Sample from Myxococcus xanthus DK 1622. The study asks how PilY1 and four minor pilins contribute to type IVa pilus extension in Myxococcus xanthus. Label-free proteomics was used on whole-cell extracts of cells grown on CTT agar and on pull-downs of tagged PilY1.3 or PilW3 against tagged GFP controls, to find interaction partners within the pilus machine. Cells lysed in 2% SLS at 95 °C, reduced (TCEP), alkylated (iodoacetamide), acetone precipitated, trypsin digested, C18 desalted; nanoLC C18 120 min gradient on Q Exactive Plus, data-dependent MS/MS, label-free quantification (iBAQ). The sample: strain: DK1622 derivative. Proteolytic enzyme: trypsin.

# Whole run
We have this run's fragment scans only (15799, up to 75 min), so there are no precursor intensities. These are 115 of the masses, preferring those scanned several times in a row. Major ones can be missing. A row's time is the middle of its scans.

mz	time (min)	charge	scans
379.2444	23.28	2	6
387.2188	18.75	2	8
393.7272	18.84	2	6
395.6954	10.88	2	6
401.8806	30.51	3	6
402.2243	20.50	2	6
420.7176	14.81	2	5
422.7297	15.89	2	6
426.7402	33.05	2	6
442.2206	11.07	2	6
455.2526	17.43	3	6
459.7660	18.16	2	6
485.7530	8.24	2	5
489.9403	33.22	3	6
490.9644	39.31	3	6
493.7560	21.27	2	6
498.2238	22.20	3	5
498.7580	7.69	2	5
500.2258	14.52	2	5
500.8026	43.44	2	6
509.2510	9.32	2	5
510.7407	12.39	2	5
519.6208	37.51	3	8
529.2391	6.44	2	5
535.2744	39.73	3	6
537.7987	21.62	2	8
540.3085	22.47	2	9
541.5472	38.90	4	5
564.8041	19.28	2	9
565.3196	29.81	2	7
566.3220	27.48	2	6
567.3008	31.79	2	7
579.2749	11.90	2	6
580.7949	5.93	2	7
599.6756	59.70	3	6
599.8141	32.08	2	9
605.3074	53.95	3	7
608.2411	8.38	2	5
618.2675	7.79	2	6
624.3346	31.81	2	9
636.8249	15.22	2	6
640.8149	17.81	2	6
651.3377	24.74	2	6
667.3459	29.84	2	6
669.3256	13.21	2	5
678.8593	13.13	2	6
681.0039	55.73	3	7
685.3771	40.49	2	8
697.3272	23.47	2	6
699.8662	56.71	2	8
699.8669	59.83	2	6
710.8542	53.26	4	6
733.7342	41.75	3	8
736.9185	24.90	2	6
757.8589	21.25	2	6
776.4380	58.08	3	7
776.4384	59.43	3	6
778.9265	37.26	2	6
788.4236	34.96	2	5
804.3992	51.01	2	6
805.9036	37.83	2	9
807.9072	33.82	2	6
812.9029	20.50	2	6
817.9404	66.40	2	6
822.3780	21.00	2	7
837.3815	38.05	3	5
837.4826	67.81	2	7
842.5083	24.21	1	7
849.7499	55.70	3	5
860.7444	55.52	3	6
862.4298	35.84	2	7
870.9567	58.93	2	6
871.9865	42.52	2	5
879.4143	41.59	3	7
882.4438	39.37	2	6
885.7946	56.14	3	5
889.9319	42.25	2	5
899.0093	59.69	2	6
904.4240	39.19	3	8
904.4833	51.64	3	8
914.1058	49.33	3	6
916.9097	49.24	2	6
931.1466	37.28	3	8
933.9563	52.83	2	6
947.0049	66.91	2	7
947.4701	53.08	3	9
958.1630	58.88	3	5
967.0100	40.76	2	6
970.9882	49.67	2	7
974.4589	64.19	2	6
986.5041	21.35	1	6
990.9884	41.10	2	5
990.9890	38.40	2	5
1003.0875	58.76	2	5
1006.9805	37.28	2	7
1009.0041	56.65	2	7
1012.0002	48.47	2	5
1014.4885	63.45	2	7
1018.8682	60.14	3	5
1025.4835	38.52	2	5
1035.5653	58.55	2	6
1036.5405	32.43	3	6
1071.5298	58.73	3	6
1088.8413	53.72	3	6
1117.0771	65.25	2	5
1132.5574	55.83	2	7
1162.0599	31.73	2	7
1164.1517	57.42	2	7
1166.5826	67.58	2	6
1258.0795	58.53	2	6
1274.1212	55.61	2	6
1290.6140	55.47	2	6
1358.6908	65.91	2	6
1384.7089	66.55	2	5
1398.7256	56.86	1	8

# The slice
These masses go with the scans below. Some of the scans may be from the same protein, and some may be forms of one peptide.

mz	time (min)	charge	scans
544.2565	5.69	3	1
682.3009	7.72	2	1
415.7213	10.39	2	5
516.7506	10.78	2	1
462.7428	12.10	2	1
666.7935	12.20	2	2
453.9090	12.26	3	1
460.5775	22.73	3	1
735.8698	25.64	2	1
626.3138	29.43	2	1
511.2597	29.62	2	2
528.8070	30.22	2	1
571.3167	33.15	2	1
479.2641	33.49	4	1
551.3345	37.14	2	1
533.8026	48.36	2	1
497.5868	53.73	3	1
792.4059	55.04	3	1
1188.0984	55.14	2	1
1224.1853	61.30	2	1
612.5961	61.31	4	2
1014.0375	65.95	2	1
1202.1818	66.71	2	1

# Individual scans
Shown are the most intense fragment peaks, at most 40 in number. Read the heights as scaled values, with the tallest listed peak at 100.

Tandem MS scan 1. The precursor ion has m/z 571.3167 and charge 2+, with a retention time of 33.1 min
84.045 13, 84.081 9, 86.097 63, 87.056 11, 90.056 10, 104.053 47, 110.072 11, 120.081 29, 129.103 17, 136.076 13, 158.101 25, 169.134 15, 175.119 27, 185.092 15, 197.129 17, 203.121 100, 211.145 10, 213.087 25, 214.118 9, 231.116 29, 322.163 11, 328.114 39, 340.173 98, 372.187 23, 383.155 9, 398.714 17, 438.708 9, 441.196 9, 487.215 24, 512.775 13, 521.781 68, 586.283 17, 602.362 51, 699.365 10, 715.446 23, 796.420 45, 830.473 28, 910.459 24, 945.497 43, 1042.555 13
Match: VPDDLGTGVLR
Match probability: 99%
Alternatives: n/a
Ion assignments: 175.119 [y1], 602.362 [y6], 715.446 [y7], 830.473 [y8], 945.497 [y9], 1042.555 [y10], 521.781 [y10^2], 197.129 [b2], 512.775 [y10-18^2], 169.134 [a2], 328.114 [internal-PDD], 441.196 [internal-PDDL], 86.097 [imm. L/I]

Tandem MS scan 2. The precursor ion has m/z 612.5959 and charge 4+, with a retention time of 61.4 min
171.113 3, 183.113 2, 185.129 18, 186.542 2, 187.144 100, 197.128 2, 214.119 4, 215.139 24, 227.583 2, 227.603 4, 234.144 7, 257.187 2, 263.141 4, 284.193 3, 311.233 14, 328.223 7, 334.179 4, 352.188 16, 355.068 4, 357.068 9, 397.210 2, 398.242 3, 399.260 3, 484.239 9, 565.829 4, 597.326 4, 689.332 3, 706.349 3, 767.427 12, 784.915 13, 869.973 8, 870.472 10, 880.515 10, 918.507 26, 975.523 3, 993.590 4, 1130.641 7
Match: TILAVNPGISDVHHLLGIISYSK
Match probability: 99%
Alternatives: n/a
Ion assignments: 234.144 [y2], 397.210 [y3], 484.239 [y4], 597.326 [y5], 767.427 [y7], 880.515 [y8], 993.590 [y9], 1130.641 [y10], 565.829 [y10^2], 784.915 [y14^2], 869.973 [y16^2], 918.507 [y17^2], 975.523 [y18^2], 215.139 [b2], 328.223 [b3], 399.260 [b4], 197.128 [b2-18], 187.144 [a2], 171.113 [internal-AV], 185.129 [internal-LA], 214.119 [internal-VN], 398.242 [internal-LAVN], 870.472 [y16^2 13C]

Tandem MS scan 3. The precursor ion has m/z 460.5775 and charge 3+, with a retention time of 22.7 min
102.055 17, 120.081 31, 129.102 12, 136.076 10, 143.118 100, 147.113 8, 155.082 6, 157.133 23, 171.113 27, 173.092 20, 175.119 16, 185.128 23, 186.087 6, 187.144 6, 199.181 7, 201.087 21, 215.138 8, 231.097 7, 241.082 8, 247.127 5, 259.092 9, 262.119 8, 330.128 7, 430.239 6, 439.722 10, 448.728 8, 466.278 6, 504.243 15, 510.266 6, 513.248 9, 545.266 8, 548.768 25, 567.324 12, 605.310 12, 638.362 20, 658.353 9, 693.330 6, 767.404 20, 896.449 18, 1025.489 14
Match: GLLAEEEATYRK
Match probability: 99%
Alternatives: n/a
Ion assignments: 147.113 [y1], 466.278 [y3], 567.324 [y4], 638.362 [y5], 767.404 [y6], 896.449 [y7], 448.728 [y7^2], 1025.489 [y8], 513.248 [y8^2], 548.768 [y9^2], 605.310 [y10^2], 171.113 [b2], 129.102 [y1-18], 439.722 [y7-18^2], 504.243 [y8-18^2], 143.118 [a2], 155.082 [internal-AT-18], 157.133 [internal-LA-28], 173.092 [internal-AT], 185.128 [internal-LA], 201.087 [internal-AE], 231.097 [internal-EE-28], 241.082 [internal-EE-18], 259.092 [internal-EE], 330.128 [internal-AEE], 102.055 [imm. E], 136.076 [imm. Y]

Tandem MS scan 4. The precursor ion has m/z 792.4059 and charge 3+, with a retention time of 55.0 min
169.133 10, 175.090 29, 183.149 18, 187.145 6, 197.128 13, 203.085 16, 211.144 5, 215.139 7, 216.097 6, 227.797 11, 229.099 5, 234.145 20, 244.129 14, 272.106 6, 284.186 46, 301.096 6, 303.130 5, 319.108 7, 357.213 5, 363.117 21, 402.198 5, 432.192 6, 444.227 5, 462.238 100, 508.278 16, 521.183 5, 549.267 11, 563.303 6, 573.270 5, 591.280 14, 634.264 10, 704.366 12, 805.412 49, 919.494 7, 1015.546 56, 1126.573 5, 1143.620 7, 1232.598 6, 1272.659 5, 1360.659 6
Match: MAC(+57.02)SALIDKLEQPITLEPMSK
Match probability: 99%
Alternatives: n/a
Ion assignments: 234.145 [y2], 462.238 [y4], 591.280 [y5], 704.366 [y6], 805.412 [y7], 1015.546 [y9], 508.278 [y9^2], 1143.620 [y10], 1272.659 [y11], 203.085 [b2], 363.117 [b3], 521.183 [b5], 634.264 [b6], 1232.598 [b11], 1360.659 [b12], 444.227 [y4-18], 573.270 [y5-18], 1126.573 [y10-17], 563.303 [y10-18^2], 919.494 [y16-17^2], 175.090 [a2], 183.149 [internal-PI-28], 187.145 [internal-IT-28], 197.128 [internal-IT-18], 211.144 [internal-PI], 215.139 [internal-IT], 229.099 [internal-PM], 244.129 [internal-DK], 301.096 [internal-AC(+57.02)S-18], 319.108 [internal-AC(+57.02)S], 357.213 [internal-IDK], 432.192 [internal-C(+57.02)SAL]

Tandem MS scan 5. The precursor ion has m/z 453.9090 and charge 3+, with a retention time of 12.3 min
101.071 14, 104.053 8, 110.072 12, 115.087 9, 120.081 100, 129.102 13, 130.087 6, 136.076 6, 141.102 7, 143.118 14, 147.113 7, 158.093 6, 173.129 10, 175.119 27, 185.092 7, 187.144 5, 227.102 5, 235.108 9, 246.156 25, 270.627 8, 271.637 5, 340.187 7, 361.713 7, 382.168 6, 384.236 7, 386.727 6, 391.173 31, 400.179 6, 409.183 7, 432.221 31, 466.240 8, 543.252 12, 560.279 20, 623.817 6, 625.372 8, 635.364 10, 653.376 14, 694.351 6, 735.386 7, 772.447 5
Match: LNRPATFQGEAR
Match probability: 99%
Alternatives: n/a
Ion assignments: 175.119 [y1], 246.156 [y2], 432.221 [y4], 560.279 [y5], 623.817 [y11^2], 384.236 [b3], 653.376 [b6], 158.093 [y1-17], 543.252 [y5-17], 271.637 [y5-18^2], 635.364 [b6-18], 101.071 [imm. Q], 120.081 [imm. F]

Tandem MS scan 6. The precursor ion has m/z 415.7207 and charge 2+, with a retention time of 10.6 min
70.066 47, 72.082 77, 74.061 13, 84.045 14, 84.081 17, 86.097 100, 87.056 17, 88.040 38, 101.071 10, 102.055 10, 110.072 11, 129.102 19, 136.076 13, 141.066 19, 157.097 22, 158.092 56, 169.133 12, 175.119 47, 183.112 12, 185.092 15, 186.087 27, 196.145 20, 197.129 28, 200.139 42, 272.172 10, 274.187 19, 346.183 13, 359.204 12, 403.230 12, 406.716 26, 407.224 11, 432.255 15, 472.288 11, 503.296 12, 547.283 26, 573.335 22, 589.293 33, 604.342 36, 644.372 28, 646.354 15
Match: EGAVAEVR
Match probability: 30%
Alternatives: QLGEEVR, 25%; QIDAEVR, 20%; SPVDGSLR, 10%
More than one peptide fits the precursor and some of the fragments.
Ion assignments (first sequence): 175.119 [y1], 274.187 [y2], 403.230 [y3], 573.335 [y5], 644.372 [y6], 158.092 [y1-17], 102.055 [a1], 406.716 [parent-18^2], 72.082 [imm. V], 84.045 [imm. E-18]

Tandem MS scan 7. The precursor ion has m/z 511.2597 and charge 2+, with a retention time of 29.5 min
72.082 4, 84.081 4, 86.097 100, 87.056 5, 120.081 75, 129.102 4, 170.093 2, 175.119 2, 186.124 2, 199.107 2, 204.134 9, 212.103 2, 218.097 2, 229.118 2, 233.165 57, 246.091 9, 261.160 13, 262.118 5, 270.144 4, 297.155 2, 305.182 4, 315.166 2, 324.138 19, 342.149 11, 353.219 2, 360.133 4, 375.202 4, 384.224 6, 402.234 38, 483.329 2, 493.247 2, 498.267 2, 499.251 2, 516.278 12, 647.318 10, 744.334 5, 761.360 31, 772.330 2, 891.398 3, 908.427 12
Match: LFNMNPTGK
Match probability: 99%
Alternatives: n/a
Ion assignments: 204.134 [y2], 305.182 [y3], 402.234 [y4], 516.278 [y5], 647.318 [y6], 761.360 [y7], 908.427 [y8], 261.160 [b2], 375.202 [b3], 129.102 [y1-18], 186.124 [y2-18], 384.224 [y4-18], 498.267 [y5-18], 499.251 [y5-17], 744.334 [y7-17], 891.398 [y8-17], 233.165 [a2], 199.107 [internal-PT], 212.103 [internal-NP], 218.097 [internal-NM-28], 246.091 [internal-NM], 262.118 [internal-FN], 360.133 [internal-NMN], 84.081 [imm. K-17], 86.097 [imm. L/I], 87.056 [imm. N], 120.081 [imm. F]

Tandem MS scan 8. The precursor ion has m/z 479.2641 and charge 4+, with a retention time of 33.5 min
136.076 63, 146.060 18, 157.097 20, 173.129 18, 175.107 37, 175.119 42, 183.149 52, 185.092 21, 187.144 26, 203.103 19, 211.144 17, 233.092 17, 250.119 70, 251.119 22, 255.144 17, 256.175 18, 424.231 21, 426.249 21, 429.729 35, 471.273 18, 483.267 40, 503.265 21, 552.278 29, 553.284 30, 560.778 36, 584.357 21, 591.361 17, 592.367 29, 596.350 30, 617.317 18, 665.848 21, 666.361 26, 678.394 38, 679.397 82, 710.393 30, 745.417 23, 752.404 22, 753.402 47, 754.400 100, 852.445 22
Match: IKGWVPIDGTHNLGPGPR
Match probability: 99%
Alternatives: n/a
Ion assignments: 175.119 [y1], 426.249 [y4], 483.267 [y5], 596.350 [y6], 710.393 [y7], 424.231 [y8^2], 503.265 [y10^2], 560.778 [y11^2], 617.317 [y12^2], 665.848 [y13^2], 584.357 [b5], 255.144 [y2-17], 471.273 [internal-KGWV]

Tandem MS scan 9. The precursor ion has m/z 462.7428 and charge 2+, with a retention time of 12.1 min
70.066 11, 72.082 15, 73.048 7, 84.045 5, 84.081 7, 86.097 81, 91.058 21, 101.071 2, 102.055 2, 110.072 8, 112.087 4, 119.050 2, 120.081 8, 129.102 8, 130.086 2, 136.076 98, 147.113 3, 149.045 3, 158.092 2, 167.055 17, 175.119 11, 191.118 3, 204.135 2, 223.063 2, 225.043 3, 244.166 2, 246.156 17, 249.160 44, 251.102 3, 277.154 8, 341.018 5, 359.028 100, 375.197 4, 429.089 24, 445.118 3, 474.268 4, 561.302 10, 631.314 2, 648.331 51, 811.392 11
Match: LYSSVEAR
Match probability: 99%
Alternatives: n/a
Ion assignments: 175.119 [y1], 246.156 [y2], 375.197 [y3], 474.268 [y4], 561.302 [y5], 648.331 [y6], 811.392 [y7], 277.154 [b2], 158.092 [y1-17], 249.160 [a2], 251.102 [internal-YS], 72.082 [imm. V], 84.045 [imm. E-18], 86.097 [imm. L/I], 102.055 [imm. E], 112.087 [imm. R-17], 136.076 [imm. Y]

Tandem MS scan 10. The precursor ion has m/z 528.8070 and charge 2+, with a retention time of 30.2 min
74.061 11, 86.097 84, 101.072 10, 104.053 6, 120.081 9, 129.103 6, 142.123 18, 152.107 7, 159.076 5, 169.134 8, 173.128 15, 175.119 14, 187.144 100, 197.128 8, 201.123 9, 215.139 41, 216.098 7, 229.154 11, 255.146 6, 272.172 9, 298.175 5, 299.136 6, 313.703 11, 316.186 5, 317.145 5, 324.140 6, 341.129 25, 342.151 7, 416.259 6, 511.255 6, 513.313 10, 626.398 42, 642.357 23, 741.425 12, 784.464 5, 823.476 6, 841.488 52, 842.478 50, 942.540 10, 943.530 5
Match: TLTVELQPR
Match probability: 99%
Alternatives: n/a
Ion assignments: 175.119 [y1], 272.172 [y2], 513.313 [y4], 642.357 [y5], 741.425 [y6], 842.478 [y7], 215.139 [b2], 316.186 [b3], 255.146 [y2-17], 197.128 [b2-18], 298.175 [b3-18], 74.061 [a1], 187.144 [a2], 173.128 [internal-TV-28], 201.123 [internal-TV], 86.097 [imm. L/I], 101.072 [imm. Q]

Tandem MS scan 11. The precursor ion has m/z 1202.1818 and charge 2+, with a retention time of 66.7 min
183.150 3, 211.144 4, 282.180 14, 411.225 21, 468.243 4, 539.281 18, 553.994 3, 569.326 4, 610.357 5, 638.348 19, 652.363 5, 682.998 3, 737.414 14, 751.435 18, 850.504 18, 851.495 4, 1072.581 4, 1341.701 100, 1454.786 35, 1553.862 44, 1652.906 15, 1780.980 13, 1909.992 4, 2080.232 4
Match: LVPLAEGAVVLPGDEVEVQLSLR
Match probability: 90%
Alternatives: n/a
Ion assignments: 1341.701 [y12], 1454.786 [y13], 1553.862 [y14], 1780.980 [y17], 751.435 [b8], 850.504 [b9], 183.150 [internal-PL-28], 211.144 [internal-PL], 282.180 [internal-PLA], 411.225 [internal-PLAE], 468.243 [internal-PLAEG], 539.281 [internal-PLAEGA]

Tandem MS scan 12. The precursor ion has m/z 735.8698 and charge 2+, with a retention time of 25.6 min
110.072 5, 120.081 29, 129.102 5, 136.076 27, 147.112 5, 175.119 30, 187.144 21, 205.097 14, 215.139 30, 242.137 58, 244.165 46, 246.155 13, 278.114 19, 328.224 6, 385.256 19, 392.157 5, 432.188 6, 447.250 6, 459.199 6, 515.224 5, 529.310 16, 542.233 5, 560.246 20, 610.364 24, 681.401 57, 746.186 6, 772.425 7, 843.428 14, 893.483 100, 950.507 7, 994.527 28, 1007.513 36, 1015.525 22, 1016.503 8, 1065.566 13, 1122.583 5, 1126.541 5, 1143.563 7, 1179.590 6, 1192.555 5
Match: FGSGGATPDAPQPLR
Match probability: 99%
Alternatives: n/a
Ion assignments: 175.119 [y1], 385.256 [y3], 610.364 [y5], 681.401 [y6], 893.483 [y8], 447.250 [y8^2], 994.527 [y9], 1065.566 [y10], 1122.583 [y11], 1179.590 [y12], 205.097 [b2], 459.199 [b6-18], 560.246 [b7-18], 120.081 [imm. F]

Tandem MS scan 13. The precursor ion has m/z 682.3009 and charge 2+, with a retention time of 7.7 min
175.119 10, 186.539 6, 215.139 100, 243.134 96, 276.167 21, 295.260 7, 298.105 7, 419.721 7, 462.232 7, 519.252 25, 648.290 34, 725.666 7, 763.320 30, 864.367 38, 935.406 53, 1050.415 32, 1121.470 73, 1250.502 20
Match: IEADATDEGGETR
Match probability: 99%
Alternatives: n/a
Ion assignments: 175.119 [y1], 276.167 [y2], 462.232 [y4], 519.252 [y5], 648.290 [y6], 763.320 [y7], 864.367 [y8], 935.406 [y9], 1121.470 [y11], 1250.502 [y12], 243.134 [b2], 215.139 [a2]

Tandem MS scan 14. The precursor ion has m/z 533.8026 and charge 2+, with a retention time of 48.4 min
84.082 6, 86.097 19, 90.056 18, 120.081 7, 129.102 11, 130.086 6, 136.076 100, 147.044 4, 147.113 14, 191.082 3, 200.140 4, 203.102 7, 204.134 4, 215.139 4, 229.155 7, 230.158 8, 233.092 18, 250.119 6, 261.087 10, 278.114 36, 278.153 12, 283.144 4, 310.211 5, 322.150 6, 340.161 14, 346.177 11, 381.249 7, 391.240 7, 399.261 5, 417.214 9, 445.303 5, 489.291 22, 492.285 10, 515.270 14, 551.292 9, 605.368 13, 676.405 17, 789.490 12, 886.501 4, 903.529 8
Match: YNLALTLMK
Match probability: 99%
Alternatives: n/a
Ion assignments: 147.113 [y1], 278.153 [y2], 391.240 [y3], 492.285 [y4], 605.368 [y5], 676.405 [y6], 789.490 [y7], 903.529 [y8], 278.114 [b2], 129.102 [y1-18], 130.086 [y1-17], 886.501 [y8-17], 261.087 [b2-17], 250.119 [a2], 215.139 [internal-LT], 346.177 [internal-TLM], 399.261 [internal-LALT], 84.082 [imm. K-17], 86.097 [imm. L/I], 136.076 [imm. Y]

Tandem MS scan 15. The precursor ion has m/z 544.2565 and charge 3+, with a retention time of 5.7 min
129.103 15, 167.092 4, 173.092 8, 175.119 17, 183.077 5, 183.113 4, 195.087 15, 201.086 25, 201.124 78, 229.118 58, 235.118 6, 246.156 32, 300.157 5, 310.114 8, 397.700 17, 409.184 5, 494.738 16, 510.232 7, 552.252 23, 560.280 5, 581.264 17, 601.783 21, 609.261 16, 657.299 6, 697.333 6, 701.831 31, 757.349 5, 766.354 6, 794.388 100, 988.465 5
Match: VEAEVDGHPHQGEAR
Match probability: 99%
Alternatives: n/a
Ion assignments: 175.119 [y1], 246.156 [y2], 560.280 [y5], 697.333 [y6], 794.388 [y7], 397.700 [y7^2], 988.465 [y9], 494.738 [y9^2], 552.252 [y10^2], 601.783 [y11^2], 701.831 [y13^2], 766.354 [y14^2], 229.118 [b2], 300.157 [b3], 657.299 [y12-18^2], 757.349 [y14-18^2], 201.124 [a2], 167.092 [internal-GH-28], 173.092 [internal-EA-28], 183.077 [internal-EA-18], 195.087 [internal-GH], 201.086 [internal-EA], 235.118 [internal-HP], 310.114 [internal-DGH], 409.184 [internal-VDGH]

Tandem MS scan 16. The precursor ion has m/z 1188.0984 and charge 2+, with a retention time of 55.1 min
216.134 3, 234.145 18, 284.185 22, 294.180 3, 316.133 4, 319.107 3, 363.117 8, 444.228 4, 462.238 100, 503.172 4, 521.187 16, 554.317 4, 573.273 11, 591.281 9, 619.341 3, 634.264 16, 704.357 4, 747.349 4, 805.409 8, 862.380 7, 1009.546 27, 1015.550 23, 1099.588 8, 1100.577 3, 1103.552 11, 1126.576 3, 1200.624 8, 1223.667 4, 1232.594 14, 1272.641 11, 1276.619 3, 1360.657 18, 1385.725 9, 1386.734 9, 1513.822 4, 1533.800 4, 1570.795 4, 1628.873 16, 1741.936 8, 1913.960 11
Same neutral mass as scan 4, at another charge and at about the same time. Recurring here: that scan's b12, y2, y4, y5, y6, y7, y9 and y11.
Match: MAC(+57.02)SALIDKLEQPITLEPMSK
Match probability: 99%
Alternatives: n/a
Ion assignments: 234.145 [y2], 462.238 [y4], 591.281 [y5], 704.357 [y6], 805.409 [y7], 1015.550 [y9], 1272.641 [y11], 1385.725 [y12], 1513.822 [y13], 1628.873 [y14], 1741.936 [y15], 363.117 [b3], 521.187 [b5], 634.264 [b6], 747.349 [b7], 862.380 [b8], 1103.552 [b10], 1232.594 [b11], 1360.657 [b12], 1570.795 [b14], 1913.960 [b17], 216.134 [y2-18], 444.228 [y4-18], 573.273 [y5-18], 1126.576 [y10-17], 503.172 [b5-18], 316.133 [internal-PMS], 319.107 [internal-AC(+57.02)S], 554.317 [internal-PITLE], 1386.734 [y12 13C]

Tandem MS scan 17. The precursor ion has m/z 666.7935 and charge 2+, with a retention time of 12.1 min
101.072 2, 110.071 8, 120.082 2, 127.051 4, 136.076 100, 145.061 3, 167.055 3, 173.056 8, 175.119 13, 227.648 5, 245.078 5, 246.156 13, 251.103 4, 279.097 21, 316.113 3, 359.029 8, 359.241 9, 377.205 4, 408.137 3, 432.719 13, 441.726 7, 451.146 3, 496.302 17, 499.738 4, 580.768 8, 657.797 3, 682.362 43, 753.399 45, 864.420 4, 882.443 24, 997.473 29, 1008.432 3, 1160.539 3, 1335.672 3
Match: GDYDEAGEHLAR
Match probability: 99%
Alternatives: n/a
Ion assignments: 175.119 [y1], 246.156 [y2], 359.241 [y3], 496.302 [y4], 682.362 [y6], 753.399 [y7], 377.205 [y7^2], 882.443 [y8], 441.726 [y8^2], 997.473 [y9], 1160.539 [y10], 580.768 [y10^2], 173.056 [b2], 451.146 [b4], 432.719 [y8-18^2], 145.061 [a2], 657.797 [parent-18^2], 245.078 [internal-DE], 251.103 [internal-DY-28], 279.097 [internal-DY], 316.113 [internal-DEA], 408.137 [internal-YDE], 110.071 [imm. H], 136.076 [imm. Y]

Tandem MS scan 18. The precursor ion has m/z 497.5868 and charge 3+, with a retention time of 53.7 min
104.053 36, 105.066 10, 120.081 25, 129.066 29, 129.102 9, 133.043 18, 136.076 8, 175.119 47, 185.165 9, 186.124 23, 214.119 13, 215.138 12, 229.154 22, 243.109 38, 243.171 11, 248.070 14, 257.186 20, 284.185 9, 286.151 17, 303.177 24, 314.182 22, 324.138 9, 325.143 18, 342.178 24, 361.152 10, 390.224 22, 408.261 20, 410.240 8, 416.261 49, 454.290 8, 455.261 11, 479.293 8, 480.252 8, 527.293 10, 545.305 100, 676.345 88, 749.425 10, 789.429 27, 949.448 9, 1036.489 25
Match: GANVISC(+57.02)LMEIQR
Match probability: 99%
Alternatives: n/a
Ion assignments: 175.119 [y1], 303.177 [y2], 416.261 [y3], 545.305 [y4], 676.345 [y5], 789.429 [y6], 1036.489 [y8], 129.066 [b2], 243.109 [b3], 342.178 [b4], 455.261 [b5], 286.151 [y2-17], 527.293 [y4-18], 314.182 [a4], 186.124 [internal-NV-28], 214.119 [internal-NV], 248.070 [internal-SC(+57.02)], 361.152 [internal-ISC(+57.02)], 104.053 [imm. M], 133.043 [imm. C(cam)]

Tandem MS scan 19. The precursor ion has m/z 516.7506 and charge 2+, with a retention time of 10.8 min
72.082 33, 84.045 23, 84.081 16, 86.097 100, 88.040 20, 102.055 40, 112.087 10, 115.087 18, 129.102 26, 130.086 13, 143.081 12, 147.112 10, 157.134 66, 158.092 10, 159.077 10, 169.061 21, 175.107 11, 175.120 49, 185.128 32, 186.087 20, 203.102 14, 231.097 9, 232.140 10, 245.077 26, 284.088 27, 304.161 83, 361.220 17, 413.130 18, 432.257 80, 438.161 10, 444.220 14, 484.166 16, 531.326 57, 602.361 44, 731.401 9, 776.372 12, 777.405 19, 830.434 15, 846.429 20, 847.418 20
Match: EGDEAVASVR
Match probability: 99%
Alternatives: n/a
Ion assignments: 175.120 [y1], 361.220 [y3], 432.257 [y4], 531.326 [y5], 602.361 [y6], 731.401 [y7], 846.429 [y8], 158.092 [y1-17], 169.061 [b2-18], 284.088 [b3-18], 413.130 [b4-18], 484.166 [b5-18], 102.055 [a1], 159.077 [a2], 245.077 [internal-DE], 72.082 [imm. V], 84.045 [imm. E-18], 88.040 [imm. D], 112.087 [imm. R-17]

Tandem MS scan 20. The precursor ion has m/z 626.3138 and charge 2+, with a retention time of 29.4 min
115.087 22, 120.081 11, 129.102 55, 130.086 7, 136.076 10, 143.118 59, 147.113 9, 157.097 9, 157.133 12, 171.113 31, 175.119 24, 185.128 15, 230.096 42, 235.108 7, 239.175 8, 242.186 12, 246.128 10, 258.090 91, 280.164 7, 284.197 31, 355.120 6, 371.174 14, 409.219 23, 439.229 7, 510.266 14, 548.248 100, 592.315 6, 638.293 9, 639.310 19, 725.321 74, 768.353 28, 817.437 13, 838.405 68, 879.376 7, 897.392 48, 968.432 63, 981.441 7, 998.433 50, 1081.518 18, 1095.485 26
Compared with scan 3, this peptide measures about 128.10 Da lighter. Shared peaks include that scan's b2. Moved by the same mass: that scan's y4 to 439.229 (y3 here), y5 to 510.266 (y4 here), y6 to 639.310 (y5 here), y7 to 768.353 (y6 here), y8 to 897.392 (y7 here).
Match: GLLAEEEATYR
Match probability: 99%
Alternatives: n/a
Ion assignments: 175.119 [y1], 439.229 [y3], 510.266 [y4], 639.310 [y5], 768.353 [y6], 897.392 [y7], 968.432 [y8], 1081.518 [y9], 171.113 [b2], 284.197 [b3], 879.376 [y7-18], 143.118 [a2], 136.076 [imm. Y]

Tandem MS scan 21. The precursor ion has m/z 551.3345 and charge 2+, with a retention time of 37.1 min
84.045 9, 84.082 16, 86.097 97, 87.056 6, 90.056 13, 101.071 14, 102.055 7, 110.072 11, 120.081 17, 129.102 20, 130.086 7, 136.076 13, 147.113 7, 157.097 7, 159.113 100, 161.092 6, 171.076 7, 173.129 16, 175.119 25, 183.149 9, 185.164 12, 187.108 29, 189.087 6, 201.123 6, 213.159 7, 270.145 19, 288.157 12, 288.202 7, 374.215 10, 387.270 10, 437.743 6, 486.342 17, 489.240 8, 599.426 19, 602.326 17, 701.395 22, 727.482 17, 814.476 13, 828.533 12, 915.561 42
Match: SVSTQLVVLR
Match probability: 99%
Alternatives: n/a
Ion assignments: 175.119 [y1], 288.202 [y2], 387.270 [y3], 486.342 [y4], 599.426 [y5], 727.482 [y6], 828.533 [y7], 915.561 [y8], 187.108 [b2], 814.476 [b8], 159.113 [a2], 161.092 [internal-ST-28], 171.076 [internal-ST-18], 185.164 [internal-LV-28], 189.087 [internal-ST], 213.159 [internal-LV], 270.145 [internal-VST-18], 288.157 [internal-VST], 84.045 [imm. Q-17], 86.097 [imm. L/I], 101.071 [imm. Q]

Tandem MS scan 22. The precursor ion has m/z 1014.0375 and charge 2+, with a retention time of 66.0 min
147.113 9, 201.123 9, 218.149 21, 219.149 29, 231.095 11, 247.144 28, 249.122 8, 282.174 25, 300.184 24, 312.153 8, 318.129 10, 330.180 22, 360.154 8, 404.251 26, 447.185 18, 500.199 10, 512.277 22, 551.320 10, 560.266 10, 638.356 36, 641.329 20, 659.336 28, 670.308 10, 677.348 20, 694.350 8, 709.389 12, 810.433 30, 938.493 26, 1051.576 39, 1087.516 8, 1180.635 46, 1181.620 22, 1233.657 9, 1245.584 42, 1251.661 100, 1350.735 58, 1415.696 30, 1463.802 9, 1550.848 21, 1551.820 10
Match: VFTESLVAELQTASFSVAK
Match probability: 99%
Alternatives: n/a
Ion assignments: 147.113 [y1], 218.149 [y2], 404.251 [y4], 551.320 [y5], 638.356 [y6], 709.389 [y7], 810.433 [y8], 938.493 [y9], 1051.576 [y10], 1180.635 [y11], 1251.661 [y12], 1350.735 [y13], 1463.802 [y14], 1550.848 [y15], 247.144 [b2], 677.348 [b6], 201.123 [y2-17], 1233.657 [y12-18], 330.180 [b3-18], 659.336 [b6-18], 219.149 [a2], 231.095 [internal-TE], 249.122 [internal-FT], 318.129 [internal-TES]

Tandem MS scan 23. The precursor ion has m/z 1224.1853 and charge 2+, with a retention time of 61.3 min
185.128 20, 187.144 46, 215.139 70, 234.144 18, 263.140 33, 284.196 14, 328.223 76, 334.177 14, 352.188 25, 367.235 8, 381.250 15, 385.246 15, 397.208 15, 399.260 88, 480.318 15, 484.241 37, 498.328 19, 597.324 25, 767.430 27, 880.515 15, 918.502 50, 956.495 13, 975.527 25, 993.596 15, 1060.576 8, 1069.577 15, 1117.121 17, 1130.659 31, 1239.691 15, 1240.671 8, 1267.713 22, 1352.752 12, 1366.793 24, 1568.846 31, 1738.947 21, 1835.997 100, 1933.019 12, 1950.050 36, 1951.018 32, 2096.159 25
The same neutral mass as scan 2, in a different charge state and at about the same time. Recurring here: that scan's y4, y5, y7, y8, y9, y10, y17^2 and y18^2.
Match: TILAVNPGISDVHHLLGIISYSK
Match probability: 99%
Alternatives: n/a
Ion assignments: 234.144 [y2], 397.208 [y3], 484.241 [y4], 597.324 [y5], 767.430 [y7], 880.515 [y8], 993.596 [y9], 1130.659 [y10], 1267.713 [y11], 1366.793 [y12], 1568.846 [y14], 1738.947 [y16], 1835.997 [y17], 918.502 [y17^2], 1950.050 [y18], 975.527 [y18^2], 1060.576 [y20^2], 1117.121 [y21^2], 215.139 [b2], 328.223 [b3], 399.260 [b4], 498.328 [b5], 1933.019 [y18-17], 381.250 [b4-18], 480.318 [b5-18], 187.144 [a2], 185.128 [internal-LA], 284.196 [internal-LAV]

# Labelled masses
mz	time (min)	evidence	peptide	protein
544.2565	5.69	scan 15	VEAEVDGHPHQGEAR	Alpha-2-macroglobulin (Q1DES0)
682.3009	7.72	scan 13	IEADATDEGGETR	Alpha-2-macroglobulin (Q1D840)
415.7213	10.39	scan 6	EGAVAEVR (only a guess)	Alpha-2-macroglobulin (Q1D840), if the peptide is right
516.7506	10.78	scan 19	EGDEAVASVR	Alpha-2-macroglobulin (Q1DES0)
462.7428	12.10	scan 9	LYSSVEAR	Alpha-2-macroglobulin (Q1DES0)
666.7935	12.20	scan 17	GDYDEAGEHLAR	Tetratricopeptide repeat protein (Q1D9I8)
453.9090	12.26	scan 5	LNRPATFQGEAR	Alpha-2-macroglobulin (Q1D840)
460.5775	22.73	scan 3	GLLAEEEATYRK	Tetratricopeptide repeat protein (Q1D9I8)
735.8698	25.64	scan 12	FGSGGATPDAPQPLR	Alpha-2-macroglobulin (Q1D840)
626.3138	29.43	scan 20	GLLAEEEATYR	Tetratricopeptide repeat protein (Q1D9I8)
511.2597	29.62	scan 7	LFNMNPTGK	sdhB
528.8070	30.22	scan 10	TLTVELQPR	Alpha-2-macroglobulin (Q1DES0)
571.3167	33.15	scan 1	VPDDLGTGVLR	Alpha-2-macroglobulin (Q1DES0)
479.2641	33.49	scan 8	IKGWVPIDGTHNLGPGPR	sdhB
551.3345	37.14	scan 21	SVSTQLVVLR	Mechanosensitive ion channel family protein (Q1D0J8)
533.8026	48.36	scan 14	YNLALTLMK	Tetratricopeptide repeat protein (Q1D9I8)
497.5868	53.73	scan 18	GANVISC(+57.02)LMEIQR	sdhB
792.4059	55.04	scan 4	MAC(+57.02)SALIDKLEQPITLEPMSK	sdhB
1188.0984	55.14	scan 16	MAC(+57.02)SALIDKLEQPITLEPMSK	sdhB
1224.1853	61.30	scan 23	TILAVNPGISDVHHLLGIISYSK	Tetratricopeptide repeat protein (Q1D9I8)
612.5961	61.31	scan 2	TILAVNPGISDVHHLLGIISYSK	Tetratricopeptide repeat protein (Q1D9I8)
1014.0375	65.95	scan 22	VFTESLVAELQTASFSVAK	topA
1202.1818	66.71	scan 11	LVPLAEGAVVLPGDEVEVQLSLR	Alpha-2-macroglobulin (Q1D840)

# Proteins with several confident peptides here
- Scans 1, 9, 10, 15 and 19: 5 peptides of Alpha-2-macroglobulin (MXAN_0585, Q1DES0). These scans cover residues 367-392, 482-489, 767-775 and 947-956 of its 1572 residues.
- Scans 2, 3, 14, 17, 20 and 23: 5 peptides of Tetratricopeptide repeat protein (MXAN_2465, Q1D9I8). These scans cover residues 96-104, 117-151 and 241-252 of its 312 residues.
- Scans 4, 7, 8, 16 and 18: 4 peptides of succinate dehydrogenase (sdhB, Q1D6J0). These scans cover residues 40-52, 89-109, 130-147 and 192-200 of its 269 residues.
- Scans 5, 11, 12 and 13: 4 peptides of Alpha-2-macroglobulin (MXAN_2974, Q1D840). These scans cover residues 694-705, 781-793, 1226-1240 and 1886-1908 of its 2008 residues. Scan 6 may belong here too.